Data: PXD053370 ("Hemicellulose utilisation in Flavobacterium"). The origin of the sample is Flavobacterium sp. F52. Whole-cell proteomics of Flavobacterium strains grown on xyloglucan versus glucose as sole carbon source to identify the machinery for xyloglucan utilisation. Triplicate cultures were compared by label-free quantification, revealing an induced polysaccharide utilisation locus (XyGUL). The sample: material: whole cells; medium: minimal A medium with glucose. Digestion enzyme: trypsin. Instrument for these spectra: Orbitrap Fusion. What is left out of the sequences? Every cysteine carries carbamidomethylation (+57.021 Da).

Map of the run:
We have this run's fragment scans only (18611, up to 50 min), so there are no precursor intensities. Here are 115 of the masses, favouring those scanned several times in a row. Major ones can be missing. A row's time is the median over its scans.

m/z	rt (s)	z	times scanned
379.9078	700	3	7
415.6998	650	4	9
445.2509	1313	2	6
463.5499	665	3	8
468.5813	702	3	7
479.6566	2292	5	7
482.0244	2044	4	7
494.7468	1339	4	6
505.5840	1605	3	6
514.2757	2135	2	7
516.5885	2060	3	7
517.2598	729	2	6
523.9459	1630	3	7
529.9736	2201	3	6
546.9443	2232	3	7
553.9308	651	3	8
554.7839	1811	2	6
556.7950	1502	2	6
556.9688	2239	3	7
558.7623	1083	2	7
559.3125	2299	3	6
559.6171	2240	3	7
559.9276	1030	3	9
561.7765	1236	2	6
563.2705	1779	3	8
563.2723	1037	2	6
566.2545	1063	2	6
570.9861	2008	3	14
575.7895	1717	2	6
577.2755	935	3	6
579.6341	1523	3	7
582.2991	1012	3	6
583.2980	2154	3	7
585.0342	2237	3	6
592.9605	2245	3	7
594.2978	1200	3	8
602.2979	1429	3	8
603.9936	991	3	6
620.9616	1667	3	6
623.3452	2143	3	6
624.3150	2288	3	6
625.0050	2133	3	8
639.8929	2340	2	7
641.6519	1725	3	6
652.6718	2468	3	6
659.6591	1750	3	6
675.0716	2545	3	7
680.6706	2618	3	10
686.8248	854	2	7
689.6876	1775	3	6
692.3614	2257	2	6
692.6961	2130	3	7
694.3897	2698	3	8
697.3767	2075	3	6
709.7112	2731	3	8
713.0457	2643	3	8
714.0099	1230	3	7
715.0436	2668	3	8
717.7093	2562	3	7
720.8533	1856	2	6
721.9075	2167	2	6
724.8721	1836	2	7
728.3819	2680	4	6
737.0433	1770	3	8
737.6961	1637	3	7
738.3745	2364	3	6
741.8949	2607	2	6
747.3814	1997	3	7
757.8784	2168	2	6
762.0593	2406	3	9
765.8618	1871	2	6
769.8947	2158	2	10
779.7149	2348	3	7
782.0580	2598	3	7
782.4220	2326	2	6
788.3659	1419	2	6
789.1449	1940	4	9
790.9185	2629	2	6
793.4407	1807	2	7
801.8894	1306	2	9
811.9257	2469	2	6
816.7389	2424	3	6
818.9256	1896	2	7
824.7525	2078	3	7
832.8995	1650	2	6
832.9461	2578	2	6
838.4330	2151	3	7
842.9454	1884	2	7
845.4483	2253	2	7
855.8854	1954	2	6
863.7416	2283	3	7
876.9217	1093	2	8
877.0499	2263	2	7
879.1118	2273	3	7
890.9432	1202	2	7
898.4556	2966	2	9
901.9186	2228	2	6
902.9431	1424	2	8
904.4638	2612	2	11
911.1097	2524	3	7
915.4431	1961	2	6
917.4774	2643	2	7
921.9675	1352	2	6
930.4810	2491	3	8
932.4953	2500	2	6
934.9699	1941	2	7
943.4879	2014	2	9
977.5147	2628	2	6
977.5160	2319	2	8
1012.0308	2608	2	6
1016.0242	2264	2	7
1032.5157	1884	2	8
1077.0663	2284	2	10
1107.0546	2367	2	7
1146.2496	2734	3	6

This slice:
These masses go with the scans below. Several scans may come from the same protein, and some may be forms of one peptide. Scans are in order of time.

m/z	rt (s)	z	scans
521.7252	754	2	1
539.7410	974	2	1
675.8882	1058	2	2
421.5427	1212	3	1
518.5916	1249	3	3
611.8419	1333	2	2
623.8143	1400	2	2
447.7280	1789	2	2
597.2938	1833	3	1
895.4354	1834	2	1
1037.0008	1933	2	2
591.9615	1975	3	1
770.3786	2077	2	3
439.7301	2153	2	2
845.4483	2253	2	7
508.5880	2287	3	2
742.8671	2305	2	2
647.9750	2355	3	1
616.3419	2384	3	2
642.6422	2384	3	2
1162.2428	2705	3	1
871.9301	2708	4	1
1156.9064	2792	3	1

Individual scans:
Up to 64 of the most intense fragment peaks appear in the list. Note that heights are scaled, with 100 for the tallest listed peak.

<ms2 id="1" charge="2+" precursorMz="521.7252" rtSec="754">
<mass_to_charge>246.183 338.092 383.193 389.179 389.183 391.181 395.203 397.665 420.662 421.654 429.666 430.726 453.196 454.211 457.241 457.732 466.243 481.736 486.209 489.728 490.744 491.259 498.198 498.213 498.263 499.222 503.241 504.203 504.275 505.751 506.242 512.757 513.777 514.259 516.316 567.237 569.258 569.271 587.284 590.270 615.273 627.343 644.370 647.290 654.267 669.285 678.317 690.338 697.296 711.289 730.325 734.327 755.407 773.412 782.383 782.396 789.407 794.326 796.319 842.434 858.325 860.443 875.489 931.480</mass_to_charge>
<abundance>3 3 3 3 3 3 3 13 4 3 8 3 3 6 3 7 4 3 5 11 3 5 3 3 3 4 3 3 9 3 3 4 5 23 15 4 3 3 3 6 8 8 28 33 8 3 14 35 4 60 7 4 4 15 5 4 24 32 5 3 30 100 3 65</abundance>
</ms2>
Explained peaks: y3 453.196; y4 567.237; y5 654.267; y6 711.289; y7 858.325; y7^2+ 429.666; y8^2+ 486.209; b4 389.183; y4-CH4SO 503.241; y5-CH4SO 590.270; y6-CH4SO 647.290; y7-CH4SO 794.326; y7-CH4SO^2+ 397.665; y7-H2O^2+ 420.662; y8-CH4SO^2+ 454.211; precursor-CH4SO^2+ 489.728
Putative peptide: ALM[+15.9949]GSNM[+15.9949]MR (possible, 55%); else ALM[+15.9949]GSNMM[+15.9949]R (possible, 45%)
The peaks do not settle the modification site.
Source protein: DNA-directed RNA polymerase subunit beta (rpoB, A0AAC9CZB4, Flavobacterium anhuiense)

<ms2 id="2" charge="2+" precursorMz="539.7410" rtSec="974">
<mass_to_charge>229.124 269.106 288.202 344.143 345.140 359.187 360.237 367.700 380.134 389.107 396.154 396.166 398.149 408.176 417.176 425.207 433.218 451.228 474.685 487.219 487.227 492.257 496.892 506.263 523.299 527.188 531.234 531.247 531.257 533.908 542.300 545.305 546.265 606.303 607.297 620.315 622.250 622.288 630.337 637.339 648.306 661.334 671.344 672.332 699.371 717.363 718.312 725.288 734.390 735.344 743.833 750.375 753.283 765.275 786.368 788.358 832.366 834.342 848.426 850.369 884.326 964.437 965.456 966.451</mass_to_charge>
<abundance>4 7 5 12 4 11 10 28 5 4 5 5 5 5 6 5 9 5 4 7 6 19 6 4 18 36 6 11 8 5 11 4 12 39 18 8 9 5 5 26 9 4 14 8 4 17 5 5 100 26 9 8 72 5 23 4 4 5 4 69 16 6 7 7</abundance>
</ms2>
Explained peaks: y2 288.202; y4 492.257; y5 606.303; y6 735.344; y7 850.369; b3 344.143; y5-CH4SO 542.300; y6-CH4SO 671.344; y6-NH3 718.312; y7-CH4SO 786.368; y7-H2O 832.366; y7-NH3^2+ 417.176; precursor-NH3^2+ 531.234
Putative peptide: DLDENGM[+15.9949]IR (confident, 99%)
Source protein: DNA-directed RNA polymerase subunit beta (rpoB, A0AAC9CZB4, Flavobacterium anhuiense)
Likely also present: MHEEPEMPNYGKR, charge 3, m/z 539.91; its peaks: b2 269.106; b3 398.149; y4 523.299; b4 527.188; y5 637.339; y6 734.390; b6 753.283; b7 884.326

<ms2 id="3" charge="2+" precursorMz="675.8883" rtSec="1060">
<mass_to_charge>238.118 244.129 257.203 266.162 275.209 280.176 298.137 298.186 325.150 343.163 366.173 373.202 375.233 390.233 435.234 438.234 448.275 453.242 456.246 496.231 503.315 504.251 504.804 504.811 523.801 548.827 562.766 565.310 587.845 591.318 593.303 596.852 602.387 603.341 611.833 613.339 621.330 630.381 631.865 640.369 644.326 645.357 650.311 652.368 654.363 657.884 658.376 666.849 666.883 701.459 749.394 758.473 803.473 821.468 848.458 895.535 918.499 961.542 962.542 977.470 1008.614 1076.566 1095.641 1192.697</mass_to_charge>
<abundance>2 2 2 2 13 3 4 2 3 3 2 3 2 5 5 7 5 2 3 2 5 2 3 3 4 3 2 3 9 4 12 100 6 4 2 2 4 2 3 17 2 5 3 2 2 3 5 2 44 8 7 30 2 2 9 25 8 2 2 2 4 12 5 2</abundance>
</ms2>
Explained peaks: y2 275.209; y3 390.233; y4 503.315; y5 602.387; y6 701.459; y7 758.473; y8 895.535; y8^2+ 448.275; y9 1008.614; y9^2+ 504.811; y10 1095.641; y11 1192.697; y11^2+ 596.852; y12^2+ 640.369; b4 343.163; b5 456.246; b6 593.303; b8 749.394; b9 848.458; b10 961.542; b11 1076.566; y3-NH3 373.202; y11-H2O^2+ 587.845; y12-NH3^2+ 631.865; b3-H2O 238.118; b4-H2O 325.150; b5-H2O 438.234; a6 565.310; precursor-H2O^2+ 666.883; DK internal 244.129; PSLH internal 435.234; PSLHGV internal 591.318
Putative peptide: ASPSLHGVVLDKK (confident, 99%)
Source protein: DNA-directed RNA polymerase subunit beta (rpoB, A0AAC9CZB4, Flavobacterium anhuiense)

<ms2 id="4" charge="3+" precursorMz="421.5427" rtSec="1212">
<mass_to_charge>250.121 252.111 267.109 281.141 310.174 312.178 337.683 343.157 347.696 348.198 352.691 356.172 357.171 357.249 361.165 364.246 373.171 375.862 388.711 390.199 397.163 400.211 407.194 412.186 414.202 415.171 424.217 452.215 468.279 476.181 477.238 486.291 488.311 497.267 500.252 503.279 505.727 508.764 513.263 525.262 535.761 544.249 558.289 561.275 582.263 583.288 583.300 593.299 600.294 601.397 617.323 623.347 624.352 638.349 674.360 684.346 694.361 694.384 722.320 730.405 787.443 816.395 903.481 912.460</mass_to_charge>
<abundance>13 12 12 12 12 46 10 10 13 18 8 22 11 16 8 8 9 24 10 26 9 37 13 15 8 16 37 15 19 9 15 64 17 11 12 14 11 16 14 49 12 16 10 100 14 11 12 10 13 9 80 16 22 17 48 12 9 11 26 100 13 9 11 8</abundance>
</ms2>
Explained peaks: y2 310.174; y3 424.217; y4 561.275; y4^2+ 281.141; y5 674.360; y5^2+ 337.683; y6 787.443; y8^2+ 508.764; y9^2+ 558.289; b4 476.181; y3-NH3 407.194; y4-NH3 544.249; y8-NH3^2+ 500.252; b5-CH4SO 525.262; b6-CH4SO 638.349; precursor-CH4SO^3+ 400.211; NDL internal 343.157; HNY internal 415.171
Putative peptide: M[+15.9949]VNDLIHNYK (confident, 99%)
Source protein: DNA-directed RNA polymerase subunit beta (rpoB, A0AAC9CZB4, Flavobacterium anhuiense)

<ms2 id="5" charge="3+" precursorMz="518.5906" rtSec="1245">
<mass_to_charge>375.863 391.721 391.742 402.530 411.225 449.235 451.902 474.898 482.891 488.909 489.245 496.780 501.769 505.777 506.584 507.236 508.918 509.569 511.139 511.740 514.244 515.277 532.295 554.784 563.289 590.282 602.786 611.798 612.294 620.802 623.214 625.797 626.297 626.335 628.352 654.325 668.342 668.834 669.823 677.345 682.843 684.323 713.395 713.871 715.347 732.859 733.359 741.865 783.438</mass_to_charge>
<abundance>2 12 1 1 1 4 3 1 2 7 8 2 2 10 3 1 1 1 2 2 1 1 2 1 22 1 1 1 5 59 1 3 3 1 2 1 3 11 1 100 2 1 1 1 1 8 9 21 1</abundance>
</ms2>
Explained peaks: y4 532.295; y6^2+ 391.721; y7^2+ 449.235; y8^2+ 505.777; y9^2+ 563.289; y10^2+ 620.802; y11^2+ 677.345; y11^3+ 451.902; y12^2+ 741.865; b9^2+ 511.740; y5-NH3 628.352; y10-H2O^2+ 611.798; y10-NH3^2+ 612.294; y11-H2O^2+ 668.342; y11-NH3^2+ 668.834; y12-H2O^2+ 732.859; y12-H2O^2+ 13C 733.359
Putative peptide: AEIDDIDHLSNRR (confident, 99%)
Source protein: DNA-directed RNA polymerase subunit beta (rpoB, A0AAC9CZB4, Flavobacterium anhuiense)

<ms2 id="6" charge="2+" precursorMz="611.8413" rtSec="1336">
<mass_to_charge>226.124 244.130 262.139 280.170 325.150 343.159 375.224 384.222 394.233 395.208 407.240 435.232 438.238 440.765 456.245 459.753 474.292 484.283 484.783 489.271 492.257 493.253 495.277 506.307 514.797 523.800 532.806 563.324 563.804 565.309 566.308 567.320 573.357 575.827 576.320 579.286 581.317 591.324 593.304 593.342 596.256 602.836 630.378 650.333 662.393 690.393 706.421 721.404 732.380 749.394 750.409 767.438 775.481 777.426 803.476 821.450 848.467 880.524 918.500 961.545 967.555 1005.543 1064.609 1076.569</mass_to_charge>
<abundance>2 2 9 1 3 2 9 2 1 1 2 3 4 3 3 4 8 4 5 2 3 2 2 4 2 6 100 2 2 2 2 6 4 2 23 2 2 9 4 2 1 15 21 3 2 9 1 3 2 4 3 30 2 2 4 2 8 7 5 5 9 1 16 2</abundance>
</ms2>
Compared with scan 3, this peptide measures about 128.09 Da lighter. The peaks in common include scan 3's b4, b5, b6, b8, b9, b10 and b11. Moved by the same mass: that scan's y3 to 262.139 (y2 here), y4 to 375.224 (y3 here), y5 to 474.292 (y4 here), y6 to 573.357 (y5 here), y7 to 630.378 (y6 here).
Explained peaks: y2 262.139; y3 375.224; y4 474.292; y5 573.357; y6 630.378; y7 767.438; y7^2+ 384.222; y8 880.524; y8^2+ 440.765; y9 967.555; y9^2+ 484.283; y10 1064.609; y10^2+ 532.806; y11^2+ 576.320; b4 343.159; b5 456.245; b6 593.304; b7 650.333; b8 749.394; b9 848.467; b10 961.545; b11 1076.569; y2-H2O 244.130; y7-NH3 750.409; y10-H2O^2+ 523.800; y11-H2O^2+ 567.320; b4-H2O 325.150; b5-H2O 438.238; a6 565.309; precursor-H2O^2+ 602.836; LHGV internal 407.240; PSLH internal 435.232; PSLHG internal 492.257; PSLHGV internal 591.324
Putative peptide: ASPSLHGVVLDK (confident, 99%)
Source protein: DNA-directed RNA polymerase subunit beta (rpoB, A0AAC9CZB4, Flavobacterium anhuiense)

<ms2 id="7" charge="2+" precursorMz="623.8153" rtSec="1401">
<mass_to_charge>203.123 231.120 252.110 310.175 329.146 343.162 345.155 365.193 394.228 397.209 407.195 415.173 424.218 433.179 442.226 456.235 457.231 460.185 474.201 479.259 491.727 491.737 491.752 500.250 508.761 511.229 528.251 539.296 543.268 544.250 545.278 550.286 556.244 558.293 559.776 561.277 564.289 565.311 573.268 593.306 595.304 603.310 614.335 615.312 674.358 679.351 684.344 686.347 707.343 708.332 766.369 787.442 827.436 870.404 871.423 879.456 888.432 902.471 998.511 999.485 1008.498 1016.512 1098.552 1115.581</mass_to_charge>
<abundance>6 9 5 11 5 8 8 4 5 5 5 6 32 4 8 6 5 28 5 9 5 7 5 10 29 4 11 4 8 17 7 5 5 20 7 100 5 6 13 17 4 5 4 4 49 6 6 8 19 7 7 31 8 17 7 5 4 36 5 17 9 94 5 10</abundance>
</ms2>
Compared with scan 4, this peptide measures about 15.99 Da lighter. Recurring here: that scan's y2, y3, y4, y5, y6, y8^2+ and y9^2+. Moved by the same mass: that scan's b4 to 460.185.
Explained peaks: y2 310.175; y3 424.218; y4 561.277; y5 674.358; y6 787.442; y6^2+ 394.228; y7 902.471; y8 1016.512; y8^2+ 508.761; y9 1115.581; y9^2+ 558.293; b3 345.155; b4 460.185; b5 573.268; b6 686.347; y3-NH3 407.195; y4-H2O 543.268; y4-NH3 544.250; y8-H2O 998.511; y8-NH3 999.485; y8-NH3^2+ 500.250; y9-NH3 1098.552; b5-NH3 556.244; a2 203.123; HN internal 252.110; VND internal 329.146; NDL internal 343.162; IHN internal 365.193; HNY internal 415.173; VNDL internal 442.226; DLIH internal 479.259; IHNY internal 528.251
Putative peptide: MVNDLIHNYK (confident, 99%)
Source protein: DNA-directed RNA polymerase subunit beta (rpoB, A0AAC9CZB4, Flavobacterium anhuiense)

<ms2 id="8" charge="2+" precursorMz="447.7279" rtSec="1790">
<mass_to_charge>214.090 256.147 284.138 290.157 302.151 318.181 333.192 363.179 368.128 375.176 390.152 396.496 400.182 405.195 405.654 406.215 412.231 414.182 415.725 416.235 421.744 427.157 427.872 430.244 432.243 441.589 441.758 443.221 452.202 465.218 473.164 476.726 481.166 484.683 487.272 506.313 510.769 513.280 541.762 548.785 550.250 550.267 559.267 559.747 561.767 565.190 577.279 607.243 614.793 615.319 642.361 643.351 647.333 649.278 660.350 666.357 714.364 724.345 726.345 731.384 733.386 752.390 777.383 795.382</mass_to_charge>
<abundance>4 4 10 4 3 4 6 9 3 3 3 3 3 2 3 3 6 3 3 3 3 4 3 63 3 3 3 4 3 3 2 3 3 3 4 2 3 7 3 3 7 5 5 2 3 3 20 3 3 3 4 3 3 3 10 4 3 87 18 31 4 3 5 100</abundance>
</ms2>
Explained peaks: y2 333.192; y3 430.244; y4 577.279; y5 724.345; y6 795.382; b3 318.181; b4 465.218; y3-H2O 412.231; y4-CH4SO 513.280; y4-H2O 559.267; y5-CH4SO 660.350; y6-CH4SO 731.384; PW internal 284.138
Putative peptide: VAFM[+15.9949]PWK (confident, 99%)
Source protein: DNA-directed RNA polymerase subunit beta (rpoB, A0AAC9CZB4, Flavobacterium anhuiense)

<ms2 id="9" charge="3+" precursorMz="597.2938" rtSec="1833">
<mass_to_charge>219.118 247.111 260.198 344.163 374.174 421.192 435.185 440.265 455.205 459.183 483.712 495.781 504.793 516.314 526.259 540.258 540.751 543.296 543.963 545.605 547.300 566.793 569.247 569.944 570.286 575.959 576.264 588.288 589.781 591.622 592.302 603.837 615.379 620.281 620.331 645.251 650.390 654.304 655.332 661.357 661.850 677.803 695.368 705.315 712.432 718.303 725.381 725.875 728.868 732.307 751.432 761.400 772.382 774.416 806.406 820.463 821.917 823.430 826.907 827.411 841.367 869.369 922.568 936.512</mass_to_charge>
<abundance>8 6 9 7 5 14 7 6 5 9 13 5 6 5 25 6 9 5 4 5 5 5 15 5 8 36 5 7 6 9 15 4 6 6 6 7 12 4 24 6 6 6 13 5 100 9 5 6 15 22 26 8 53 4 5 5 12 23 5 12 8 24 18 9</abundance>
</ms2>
Explained peaks: y2 260.198; y5 650.390; y6 751.432; y7^2+ 440.265; y8^2+ 504.793; y11^2+ 655.332; y12^2+ 728.868; y13^2+ 772.382; y14^2+ 821.917; b2 247.111; y8-H2O^2+ 495.781; b7-CH4SO 718.303; a2 219.118; precursor-CH4SO^3+ 575.959; precursor-NH3^3+ 591.622
Putative peptide: M[+15.9949]VSFDADEKTYNLIK (confident, 99%)
Source protein: DNA-directed RNA polymerase subunit beta (rpoB, A0AAC9CZB4, Flavobacterium anhuiense)

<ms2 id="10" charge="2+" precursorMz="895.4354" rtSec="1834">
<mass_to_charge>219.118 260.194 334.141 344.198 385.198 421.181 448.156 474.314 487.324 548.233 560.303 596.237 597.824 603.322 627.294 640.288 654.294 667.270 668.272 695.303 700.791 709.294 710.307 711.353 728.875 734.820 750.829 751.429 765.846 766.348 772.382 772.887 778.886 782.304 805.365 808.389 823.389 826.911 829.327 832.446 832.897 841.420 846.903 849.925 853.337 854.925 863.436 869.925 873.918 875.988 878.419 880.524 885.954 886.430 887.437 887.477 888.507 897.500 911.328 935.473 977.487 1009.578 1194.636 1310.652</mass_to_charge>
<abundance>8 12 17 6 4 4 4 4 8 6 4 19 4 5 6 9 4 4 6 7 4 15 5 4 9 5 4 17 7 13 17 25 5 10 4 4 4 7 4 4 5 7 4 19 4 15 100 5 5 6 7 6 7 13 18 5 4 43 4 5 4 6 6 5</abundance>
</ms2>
Same neutral mass as scan 9, at another charge and at about the same time. Recurring here: that scan's y2, y6, y12^2+ and y13^2+.
Explained peaks: y2 260.194; y4 487.324; y6 751.429; y10 1194.636; y10^2+ 597.824; y12^2+ 728.875; y13^2+ 772.382; b3 334.141; b5 596.237; b6 667.270; b7 782.304; b8 911.328; b12^2+ 709.294; b13^2+ 765.846; b12-NH3^2+ 700.791; a2 219.118; precursor-CH4SO^2+ 863.436; precursor-H2O^2+ 886.430; y13^2+ 13C 772.887
Putative peptide: M[+15.9949]VSFDADEKTYNLIK (confident, 99%)
Source protein: DNA-directed RNA polymerase subunit beta (rpoB, A0AAC9CZB4, Flavobacterium anhuiense)

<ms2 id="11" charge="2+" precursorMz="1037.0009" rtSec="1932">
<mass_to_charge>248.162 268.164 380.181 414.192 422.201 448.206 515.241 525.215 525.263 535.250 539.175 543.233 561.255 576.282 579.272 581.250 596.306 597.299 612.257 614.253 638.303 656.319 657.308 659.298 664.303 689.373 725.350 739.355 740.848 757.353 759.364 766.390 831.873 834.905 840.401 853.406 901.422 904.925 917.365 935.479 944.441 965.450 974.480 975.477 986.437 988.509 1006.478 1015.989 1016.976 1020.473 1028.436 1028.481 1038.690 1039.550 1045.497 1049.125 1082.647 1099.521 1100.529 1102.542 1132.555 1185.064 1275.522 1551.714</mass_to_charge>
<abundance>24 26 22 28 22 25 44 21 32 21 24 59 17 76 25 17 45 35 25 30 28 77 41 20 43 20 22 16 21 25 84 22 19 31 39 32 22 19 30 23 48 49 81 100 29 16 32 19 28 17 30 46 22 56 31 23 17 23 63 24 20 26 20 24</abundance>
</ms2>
Explained peaks: y2 248.162; y6 664.303; y9 974.480; b4 414.192; b5 543.233; b6 656.319; b7 757.353; b9 986.437; b10 1099.521; b6-H2O 638.303; b7-H2O 739.355; b8-H2O 853.406; a5 515.241; precursor-NH3^2+ 1028.481
Putative peptide: LGNEELTNDIPNVSEEATK (probable, 90%)
Source protein: DNA-directed RNA polymerase subunit beta (rpoB, A0AAC9CZB4, Flavobacterium anhuiense)

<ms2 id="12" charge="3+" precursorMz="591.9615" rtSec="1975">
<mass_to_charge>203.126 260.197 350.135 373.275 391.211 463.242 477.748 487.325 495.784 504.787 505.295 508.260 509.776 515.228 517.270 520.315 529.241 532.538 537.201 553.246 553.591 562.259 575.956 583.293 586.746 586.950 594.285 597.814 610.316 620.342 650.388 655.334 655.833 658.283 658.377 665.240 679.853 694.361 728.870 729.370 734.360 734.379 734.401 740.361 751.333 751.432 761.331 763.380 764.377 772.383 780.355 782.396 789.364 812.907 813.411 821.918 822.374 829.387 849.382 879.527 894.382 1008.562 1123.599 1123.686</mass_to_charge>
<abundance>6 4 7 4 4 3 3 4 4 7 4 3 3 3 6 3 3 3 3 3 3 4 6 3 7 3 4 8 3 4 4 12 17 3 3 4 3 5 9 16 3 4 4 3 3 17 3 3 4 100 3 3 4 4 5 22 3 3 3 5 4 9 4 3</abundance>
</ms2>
Relative to scan 10, this peptide measures about 15.99 Da lighter. Shared peaks include scan 10's y2, y4, y6, y10^2+, y12^2+ and y13^2+.
Explained peaks: y2 260.197; y3 373.275; y4 487.325; y5 650.388; y6 751.432; y7 879.527; y8 1008.562; y8^2+ 504.787; y9 1123.599; y10^2+ 597.814; y11^2+ 655.334; y12^2+ 728.870; y13^2+ 772.383; y14^2+ 821.918; y6-NH3 734.401; y8-H2O^2+ 495.784; y13-H2O^2+ 763.380; y14-H2O^2+ 812.907; y14-NH3^2+ 813.411; SFD internal 350.135; y11^2+ 13C 655.833; y12^2+ 13C 729.370
Putative peptide: MVSFDADEKTYNLIK (confident, 99%)
Source protein: DNA-directed RNA polymerase subunit beta (rpoB, A0AAC9CZB4, Flavobacterium anhuiense)

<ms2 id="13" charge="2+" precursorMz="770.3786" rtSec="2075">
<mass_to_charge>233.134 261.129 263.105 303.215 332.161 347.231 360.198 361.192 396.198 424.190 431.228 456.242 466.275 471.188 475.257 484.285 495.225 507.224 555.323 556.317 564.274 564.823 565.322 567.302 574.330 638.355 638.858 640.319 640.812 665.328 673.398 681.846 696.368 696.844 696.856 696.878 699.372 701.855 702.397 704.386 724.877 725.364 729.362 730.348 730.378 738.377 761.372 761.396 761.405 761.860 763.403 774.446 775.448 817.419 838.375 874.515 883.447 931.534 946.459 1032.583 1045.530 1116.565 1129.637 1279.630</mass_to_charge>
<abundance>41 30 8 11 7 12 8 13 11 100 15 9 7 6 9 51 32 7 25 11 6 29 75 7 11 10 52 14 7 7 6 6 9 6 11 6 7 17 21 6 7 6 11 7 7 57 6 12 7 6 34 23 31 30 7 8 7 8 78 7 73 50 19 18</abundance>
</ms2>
Explained peaks: y3 347.231; y4 484.285; y5 555.323; y6 702.397; y7 817.419; y8 946.459; y9 1045.530; y10 1116.565; y11 1279.630; y11^2+ 640.319; y12^2+ 696.856; b2 261.129; b3 424.190; b4 495.225; b7 838.375; y4-H2O 466.275; b4-CH4SO 431.228; a2 233.134; a3 396.198; precursor-CH4SO^2+ 738.377; precursor-H2O^2+ 761.372; precursor-NH3^2+ 761.860; DF internal 263.105
Putative peptide: M[+15.9949]LYAVEDFAHLSK (confident, 99%)
Source protein: DNA-directed RNA polymerase subunit beta (rpoB, A0AAC9CZB4, Flavobacterium anhuiense)

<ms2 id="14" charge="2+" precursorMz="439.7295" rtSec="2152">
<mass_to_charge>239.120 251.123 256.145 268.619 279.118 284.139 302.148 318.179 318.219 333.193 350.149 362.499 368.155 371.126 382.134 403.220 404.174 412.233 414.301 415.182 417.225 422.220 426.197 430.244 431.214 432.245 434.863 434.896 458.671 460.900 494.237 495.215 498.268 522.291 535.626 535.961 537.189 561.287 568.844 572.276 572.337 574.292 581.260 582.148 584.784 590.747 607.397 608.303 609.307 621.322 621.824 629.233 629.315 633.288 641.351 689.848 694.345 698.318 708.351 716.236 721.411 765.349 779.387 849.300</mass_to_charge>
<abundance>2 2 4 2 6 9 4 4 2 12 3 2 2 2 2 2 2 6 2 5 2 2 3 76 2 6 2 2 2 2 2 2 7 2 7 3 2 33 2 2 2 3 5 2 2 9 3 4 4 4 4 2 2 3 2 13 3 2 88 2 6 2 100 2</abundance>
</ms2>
Against scan 8, this peptide measures about 16.00 Da lighter. Recurring here: scan 8's b3, y2 and y3. Moved by the same mass: scan 8's y4 to 561.287, y5 to 708.351, y6 to 779.387.
Explained peaks: y2 333.193; y3 430.244; y4 561.287; y5 708.351; y6 779.387; b3 318.179; y3-H2O 412.233; precursor-NH3^2+ 431.214; FM-CO internal 251.123; PW-CO internal 256.145; FM internal 279.118; PW internal 284.139; AFM internal 350.149; MPW internal 415.182
Putative peptide: VAFMPWK (probable, 90%)
Source protein: DNA-directed RNA polymerase subunit beta (rpoB, A0AAC9CZB4, Flavobacterium anhuiense)

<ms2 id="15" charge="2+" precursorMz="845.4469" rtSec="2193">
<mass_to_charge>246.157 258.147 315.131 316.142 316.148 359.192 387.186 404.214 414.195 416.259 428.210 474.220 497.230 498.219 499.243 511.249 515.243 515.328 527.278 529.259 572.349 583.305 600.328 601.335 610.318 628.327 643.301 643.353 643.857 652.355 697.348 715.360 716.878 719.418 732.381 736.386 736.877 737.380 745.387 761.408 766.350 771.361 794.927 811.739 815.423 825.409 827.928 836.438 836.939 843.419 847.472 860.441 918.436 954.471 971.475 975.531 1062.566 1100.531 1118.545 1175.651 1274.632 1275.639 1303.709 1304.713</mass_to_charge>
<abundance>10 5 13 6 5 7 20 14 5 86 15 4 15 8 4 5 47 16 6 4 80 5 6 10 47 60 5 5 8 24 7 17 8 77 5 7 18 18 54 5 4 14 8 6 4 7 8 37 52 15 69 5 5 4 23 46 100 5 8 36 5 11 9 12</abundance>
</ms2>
Explained peaks: y2 246.157; y4 416.259; y5 515.328; y6 572.349; y7 719.418; y8 847.472; y9 975.531; y10 1062.566; y11 1175.651; y12 1303.709; y12^2+ 652.355; y13^2+ 716.878; y14^2+ 745.387; y15^2+ 794.927; b3 258.147; b4 387.186; b5 515.243; b6 628.327; b7 715.360; b8 843.419; b9 971.475; b10 1118.545; b12 1274.632; y12-H2O^2+ 643.353; y14-H2O^2+ 736.386; y14-NH3^2+ 736.877; b5-H2O 497.230; b5-NH3 498.219; b6-H2O 610.318; b7-H2O 697.348; b8-H2O 825.409; b10-H2O 1100.531; a4 359.192; a6 600.328; a8 815.423; precursor-H2O^2+ 836.438; precursor-NH3^2+ 836.939; GEQ internal 315.131; VGEQ internal 414.195; GEQL internal 428.210; y12-H2O^2+ 13C 643.857; y14-NH3^2+ 13C 737.380; y12 13C 1304.713
Putative peptide: TVGEQLSQQFGVGLAR (confident, 99%)
Source protein: DNA-directed RNA polymerase subunit beta (rpoB, A0AAC9CZB4, Flavobacterium anhuiense)

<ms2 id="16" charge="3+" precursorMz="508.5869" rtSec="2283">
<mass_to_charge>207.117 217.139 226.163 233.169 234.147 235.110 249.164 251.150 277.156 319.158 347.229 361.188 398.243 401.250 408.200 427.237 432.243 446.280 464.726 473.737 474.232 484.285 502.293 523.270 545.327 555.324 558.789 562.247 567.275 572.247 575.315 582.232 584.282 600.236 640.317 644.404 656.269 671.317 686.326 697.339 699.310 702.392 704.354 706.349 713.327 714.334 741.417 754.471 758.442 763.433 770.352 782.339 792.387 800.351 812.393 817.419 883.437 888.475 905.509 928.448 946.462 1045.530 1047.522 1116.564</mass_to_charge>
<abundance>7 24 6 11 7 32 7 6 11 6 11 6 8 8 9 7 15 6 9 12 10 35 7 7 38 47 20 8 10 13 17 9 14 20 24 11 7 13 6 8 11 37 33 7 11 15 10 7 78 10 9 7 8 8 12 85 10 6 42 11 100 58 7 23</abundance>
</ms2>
Relative to scan 13, the neutral mass is about 16.00 Da lighter. Shared peaks include scan 13's y4, y5, y6, y7, y8, y9, y10 and y11^2+.
Explained peaks: y2 234.147; y3 347.229; y4 484.285; y5 555.324; y6 702.392; y7 817.419; y8 946.462; y8^2+ 473.737; y9 1045.530; y9^2+ 523.270; y10 1116.564; y10^2+ 558.789; y11^2+ 640.317; b3 408.200; y8-H2O 928.448; y8-H2O^2+ 464.726; a2 217.139; HL internal 251.150; LY internal 277.156
Putative peptide: MLYAVEDFAHLSK (confident, 99%)
Source protein: DNA-directed RNA polymerase subunit beta (rpoB, A0AAC9CZB4, Flavobacterium anhuiense)

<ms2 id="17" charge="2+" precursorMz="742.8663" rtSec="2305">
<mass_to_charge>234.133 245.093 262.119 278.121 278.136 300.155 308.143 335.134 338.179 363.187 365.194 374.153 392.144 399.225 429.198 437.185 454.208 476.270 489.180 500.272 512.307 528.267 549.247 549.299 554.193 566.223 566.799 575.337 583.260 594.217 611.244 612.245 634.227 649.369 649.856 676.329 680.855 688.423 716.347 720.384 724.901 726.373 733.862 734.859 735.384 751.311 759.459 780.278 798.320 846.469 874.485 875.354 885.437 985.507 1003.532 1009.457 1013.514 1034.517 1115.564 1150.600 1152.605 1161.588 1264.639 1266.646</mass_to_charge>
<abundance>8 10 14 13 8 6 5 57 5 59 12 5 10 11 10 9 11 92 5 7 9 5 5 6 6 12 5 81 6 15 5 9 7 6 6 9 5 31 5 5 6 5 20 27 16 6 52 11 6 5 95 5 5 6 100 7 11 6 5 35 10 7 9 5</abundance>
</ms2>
Explained peaks: y3 363.187; y4 476.270; y5 575.337; y6 688.423; y7 759.459; y8 874.485; y9 1003.532; y10 1150.600; y11 1264.639; b3 335.134; b5 611.244; b9 1009.457; y10-H2O^2+ 566.799; b5-NH3 594.217; b7-NH3 780.278; precursor-H2O^2+ 733.862; NF internal 262.119; DAI internal 300.155; FED internal 392.144; DAIV internal 399.225; EDAI internal 429.198
Putative peptide: GYNFEDAIVISEK (confident, 99%)
Source protein: DNA-directed RNA polymerase subunit beta (rpoB, A0AAC9CZB4, Flavobacterium anhuiense)

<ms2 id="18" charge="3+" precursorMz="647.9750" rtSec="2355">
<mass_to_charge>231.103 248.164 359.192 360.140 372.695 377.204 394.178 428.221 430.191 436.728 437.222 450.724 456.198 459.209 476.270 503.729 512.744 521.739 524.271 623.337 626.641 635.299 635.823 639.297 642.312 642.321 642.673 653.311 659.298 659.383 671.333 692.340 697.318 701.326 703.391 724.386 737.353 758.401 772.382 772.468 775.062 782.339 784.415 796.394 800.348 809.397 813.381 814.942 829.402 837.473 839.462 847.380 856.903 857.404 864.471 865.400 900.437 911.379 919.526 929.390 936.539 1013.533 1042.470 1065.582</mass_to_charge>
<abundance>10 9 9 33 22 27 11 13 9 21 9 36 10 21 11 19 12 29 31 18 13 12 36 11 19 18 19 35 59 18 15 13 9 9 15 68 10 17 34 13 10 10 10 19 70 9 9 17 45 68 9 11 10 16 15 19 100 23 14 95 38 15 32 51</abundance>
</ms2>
Explained peaks: y3 377.204; y4 524.271; y5 653.311; y6 800.348; y7 929.390; y8 1042.470; y8^2+ 521.739; y11^2+ 642.312; y15^2+ 856.903; b6 659.298; b7 772.382; b8 829.402; b9 900.437; b9^2+ 450.724; b10 1013.533; y3-H2O 359.192; y5-H2O 635.299; y6-H2O 782.339; y7-H2O 911.379; y7-H2O^2+ 456.198; precursor-CH4SO^3+ 626.641; DKDA internal 430.191; y15^2+ 13C 857.404
Putative peptide: TQDKDALGALEM[+15.9949]EFETK (confident, 99%)
Source protein: DNA-directed RNA polymerase subunit beta (rpoB, A0AAC9CZB4, Flavobacterium anhuiense)
Likely also present: TEEVITFLESK, charge 2, m/z 648.34; its peaks: b3 360.140; b4 459.209; y4 476.270; y5 623.337; y6 724.386; y7 837.473; y8 936.539; y9 1065.582

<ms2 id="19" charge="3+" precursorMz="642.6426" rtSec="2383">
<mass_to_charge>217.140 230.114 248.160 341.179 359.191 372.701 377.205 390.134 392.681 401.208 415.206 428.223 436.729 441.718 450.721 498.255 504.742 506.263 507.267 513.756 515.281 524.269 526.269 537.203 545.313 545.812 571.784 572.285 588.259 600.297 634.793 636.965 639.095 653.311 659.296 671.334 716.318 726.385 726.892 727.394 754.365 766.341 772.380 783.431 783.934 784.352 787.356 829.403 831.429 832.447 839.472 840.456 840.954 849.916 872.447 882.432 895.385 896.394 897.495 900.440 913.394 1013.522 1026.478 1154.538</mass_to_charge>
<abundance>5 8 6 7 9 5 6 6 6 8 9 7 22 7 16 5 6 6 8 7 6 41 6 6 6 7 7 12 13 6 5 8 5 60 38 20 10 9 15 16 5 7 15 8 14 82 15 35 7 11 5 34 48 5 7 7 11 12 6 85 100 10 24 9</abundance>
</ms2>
Relative to scan 18, this peptide measures about 16.00 Da lighter. Shared peaks include scan 18's b7, b8, b9, b9^2+, b10, y3, y4 and y5. Shifted by that mass: that scan's y6 to 784.352, y7 to 913.394, y8 to 1026.478.
Explained peaks: y2 248.160; y3 377.205; y4 524.269; y5 653.311; y6 784.352; y6^2+ 392.681; y7 913.394; y8 1026.478; y10 1154.538; b2 230.114; b5 588.259; b6 659.296; b7 772.380; b8 829.403; b8^2+ 415.206; b9 900.440; b9^2+ 450.721; b10 1013.522; b10^2+ 507.267; b11^2+ 571.784; y3-H2O 359.191; y4-H2O 506.263; y6-H2O 766.341; y7-H2O 895.385; y8-H2O^2+ 504.742; b7-H2O 754.365; b9-H2O 882.432; b9-H2O^2+ 441.718; b10-H2O^2+ 498.255; a9 872.447; precursor-NH3^3+ 636.965; EME internal 390.134; EMEF internal 537.203; y7-H2O 13C 896.394
Putative peptide: TQDKDALGALEMEFETK (confident, 99%)
Source protein: DNA-directed RNA polymerase subunit beta (rpoB, A0AAC9CZB4, Flavobacterium anhuiense)

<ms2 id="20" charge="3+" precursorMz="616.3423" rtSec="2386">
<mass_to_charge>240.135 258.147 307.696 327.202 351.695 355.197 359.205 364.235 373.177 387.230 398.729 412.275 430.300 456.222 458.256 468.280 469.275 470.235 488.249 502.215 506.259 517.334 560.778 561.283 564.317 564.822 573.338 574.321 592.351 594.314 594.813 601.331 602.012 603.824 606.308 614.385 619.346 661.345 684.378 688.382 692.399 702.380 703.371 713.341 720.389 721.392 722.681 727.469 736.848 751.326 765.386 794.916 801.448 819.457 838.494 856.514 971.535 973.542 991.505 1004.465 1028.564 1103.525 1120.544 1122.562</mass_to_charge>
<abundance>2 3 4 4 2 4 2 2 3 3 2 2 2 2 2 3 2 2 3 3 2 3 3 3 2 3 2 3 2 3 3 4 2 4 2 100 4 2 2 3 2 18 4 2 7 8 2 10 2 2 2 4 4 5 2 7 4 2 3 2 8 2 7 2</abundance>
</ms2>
Explained peaks: y4 430.300; y5 517.334; y6 614.385; y6^2+ 307.696; y7 727.469; y7^2+ 364.235; y8 856.514; y9 971.535; y10 1028.564; y11^2+ 564.317; b2 258.147; b4 506.259; b5 619.346; b6 720.389; b7 819.457; b9 991.505; b10 1120.544; b10^2+ 560.778; y8-H2O 838.494; b2-H2O 240.135; b4-H2O 488.249; b5-H2O 601.331; b6-H2O 702.380; b6-H2O^2+ 351.695; b7-H2O 801.448; b10-NH3 1103.525; a6 692.399; LPSG internal 355.197; PSGIL internal 468.280; b10^2+ 13C 561.283
Putative peptide: EKFTITVGDELPSGILK (confident, 99%)
Source protein: DNA-directed RNA polymerase subunit beta (rpoB, A0AAC9CZB4, Flavobacterium anhuiense)

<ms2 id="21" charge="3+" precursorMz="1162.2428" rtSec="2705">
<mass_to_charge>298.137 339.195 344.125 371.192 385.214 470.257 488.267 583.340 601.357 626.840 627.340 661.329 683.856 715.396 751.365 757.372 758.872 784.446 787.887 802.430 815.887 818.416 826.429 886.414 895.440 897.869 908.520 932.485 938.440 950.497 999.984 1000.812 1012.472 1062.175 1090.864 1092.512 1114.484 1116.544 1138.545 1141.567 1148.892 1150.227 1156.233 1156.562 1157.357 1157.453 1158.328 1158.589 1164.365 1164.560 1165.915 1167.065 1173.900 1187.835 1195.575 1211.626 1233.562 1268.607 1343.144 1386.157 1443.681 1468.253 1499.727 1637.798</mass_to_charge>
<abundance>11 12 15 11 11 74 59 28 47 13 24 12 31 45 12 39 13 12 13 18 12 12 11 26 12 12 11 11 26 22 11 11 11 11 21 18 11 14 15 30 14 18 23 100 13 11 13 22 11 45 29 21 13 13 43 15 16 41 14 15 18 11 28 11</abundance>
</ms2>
Explained peaks: y3 385.214; y5 627.340; y8 908.520; y12^2+ 683.856; y13^2+ 757.372; y16^2+ 938.440; y22^2+ 1268.607; y29^3+ 1090.864; b5 488.267; b6 601.357; b7 715.396; b8 802.430; y15-NH3^2+ 886.414; b4-H2O 371.192; b5-H2O 470.257; b6-H2O 583.340; b9-NH3 932.485; precursor-H2O^3+ 1156.233; precursor-NH3^3+ 1156.562
Putative peptide: TLSSVINSFFGTNQLSQFM[+15.9949]DQTNPLAEITHK (probable, 90%)
Source protein: DNA-directed RNA polymerase subunit beta (rpoB, A0AAC9CZB4, Flavobacterium anhuiense)

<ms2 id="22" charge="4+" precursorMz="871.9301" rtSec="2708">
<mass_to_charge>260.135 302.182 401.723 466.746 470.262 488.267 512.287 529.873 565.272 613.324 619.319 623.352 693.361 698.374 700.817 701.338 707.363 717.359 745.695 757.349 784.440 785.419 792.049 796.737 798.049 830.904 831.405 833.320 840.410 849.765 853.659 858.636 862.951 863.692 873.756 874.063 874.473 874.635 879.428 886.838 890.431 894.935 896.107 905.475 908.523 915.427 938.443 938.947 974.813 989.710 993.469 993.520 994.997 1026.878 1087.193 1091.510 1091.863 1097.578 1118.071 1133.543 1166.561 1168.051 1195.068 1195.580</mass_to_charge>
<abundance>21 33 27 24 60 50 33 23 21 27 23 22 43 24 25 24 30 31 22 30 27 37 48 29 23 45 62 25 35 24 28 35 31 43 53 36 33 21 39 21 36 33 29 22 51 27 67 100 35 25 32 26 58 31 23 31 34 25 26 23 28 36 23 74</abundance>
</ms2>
The same neutral mass as scan 21, at another charge and at about the same time. Shared peaks include scan 21's b5, y8 and y16^2+.
Explained peaks: y6 698.374; y8 908.523; y14^2+ 830.904; y15^2+ 894.935; y16^2+ 938.443; y17^2+ 994.997; y20^2+ 1166.561; y21^2+ 1195.068; b5 488.267; b5-H2O 470.262; b8-NH3 785.419; y14^2+ 13C 831.405; y16^2+ 13C 938.947
Putative peptide: TLSSVINSFFGTNQLSQFM[+15.9949]DQTNPLAEITHK (probable, 90%)
Source protein: DNA-directed RNA polymerase subunit beta (rpoB, A0AAC9CZB4, Flavobacterium anhuiense)

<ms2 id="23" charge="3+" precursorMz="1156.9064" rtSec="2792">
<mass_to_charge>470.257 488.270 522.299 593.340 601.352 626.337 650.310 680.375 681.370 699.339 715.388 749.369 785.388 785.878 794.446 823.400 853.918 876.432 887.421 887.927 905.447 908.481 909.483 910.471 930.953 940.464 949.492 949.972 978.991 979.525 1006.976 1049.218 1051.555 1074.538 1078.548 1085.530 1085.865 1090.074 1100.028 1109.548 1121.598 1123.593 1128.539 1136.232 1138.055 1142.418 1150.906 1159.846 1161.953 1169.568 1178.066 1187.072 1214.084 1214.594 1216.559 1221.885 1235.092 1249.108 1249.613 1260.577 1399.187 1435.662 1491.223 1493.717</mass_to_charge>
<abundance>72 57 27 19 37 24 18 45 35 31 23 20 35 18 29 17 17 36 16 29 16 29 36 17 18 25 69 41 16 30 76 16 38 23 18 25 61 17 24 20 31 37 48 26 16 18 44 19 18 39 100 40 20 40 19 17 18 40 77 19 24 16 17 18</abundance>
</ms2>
Compared with scan 21, the neutral mass is about 16.01 Da lighter. Recurring here: scan 21's b5, b6 and b7. Shifted by that mass, divided by the ion's charge: scan 21's y13^2+ to 749.369, y29^3+ to 1085.530.
Explained peaks: y10 1123.593; y11^2+ 626.337; y13^2+ 749.369; y21^2+ 1187.072; y26^2+ 1491.223; y29^3+ 1085.530; b5 488.270; b6 601.352; b7 715.388; b9 949.492; y6-H2O 680.375; y7-NH3 794.446; y21-H2O^2+ 1178.066; b5-H2O 470.257; b8-NH3 785.388; b10-H2O 1078.548; precursor-H2O^3+ 1150.906; y29^3+ 13C 1085.865
Putative peptide: TLSSVINSFFGTNQLSQFMDQTNPLAEITHK (probable, 90%)
Source protein: DNA-directed RNA polymerase subunit beta (rpoB, A0AAC9CZB4, Flavobacterium anhuiense)

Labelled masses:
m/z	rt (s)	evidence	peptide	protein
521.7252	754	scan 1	ALM[+15.9949]GSNM[+15.9949]MR (site uncertain)	rpoB
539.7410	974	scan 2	DLDENGM[+15.9949]IR	rpoB
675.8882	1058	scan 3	ASPSLHGVVLDKK	rpoB
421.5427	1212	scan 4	M[+15.9949]VNDLIHNYK	rpoB
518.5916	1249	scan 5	AEIDDIDHLSNRR	rpoB
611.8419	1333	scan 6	ASPSLHGVVLDK	rpoB
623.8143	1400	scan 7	MVNDLIHNYK	rpoB
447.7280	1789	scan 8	VAFM[+15.9949]PWK	rpoB
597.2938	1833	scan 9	M[+15.9949]VSFDADEKTYNLIK	rpoB
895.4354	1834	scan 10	M[+15.9949]VSFDADEKTYNLIK	rpoB
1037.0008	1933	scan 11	LGNEELTNDIPNVSEEATK	rpoB
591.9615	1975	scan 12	MVSFDADEKTYNLIK	rpoB
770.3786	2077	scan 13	M[+15.9949]LYAVEDFAHLSK	rpoB
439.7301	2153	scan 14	VAFMPWK	rpoB
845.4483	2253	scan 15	TVGEQLSQQFGVGLAR	rpoB
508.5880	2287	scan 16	MLYAVEDFAHLSK	rpoB
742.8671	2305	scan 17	GYNFEDAIVISEK	rpoB
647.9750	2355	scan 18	TQDKDALGALEM[+15.9949]EFETK	rpoB
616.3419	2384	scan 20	EKFTITVGDELPSGILK	rpoB
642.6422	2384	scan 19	TQDKDALGALEMEFETK	rpoB
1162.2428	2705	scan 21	TLSSVINSFFGTNQLSQFM[+15.9949]DQTNPLAEITHK	rpoB
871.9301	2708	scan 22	TLSSVINSFFGTNQLSQFM[+15.9949]DQTNPLAEITHK	rpoB
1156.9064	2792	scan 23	TLSSVINSFFGTNQLSQFMDQTNPLAEITHK	rpoB

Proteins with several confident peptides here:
- Scans 1, 2, 3, 4, 5, 6, 7, 8, 9, 10, 11, 12, 13, 14, 15, 16, 17, 18, 19, 20, 21, 22 and 23: 15 peptides of DNA-directed RNA polymerase subunit beta (rpoB, A0AAC9CZB4, Flavobacterium anhuiense). These scans cover residues 400-412, 415-430, 457-487, 641-649, 706-720, 767-786, 810-837, 885-897, 910-926, 969-981, 993-1002 and 1015-1031 of its 1270 residues.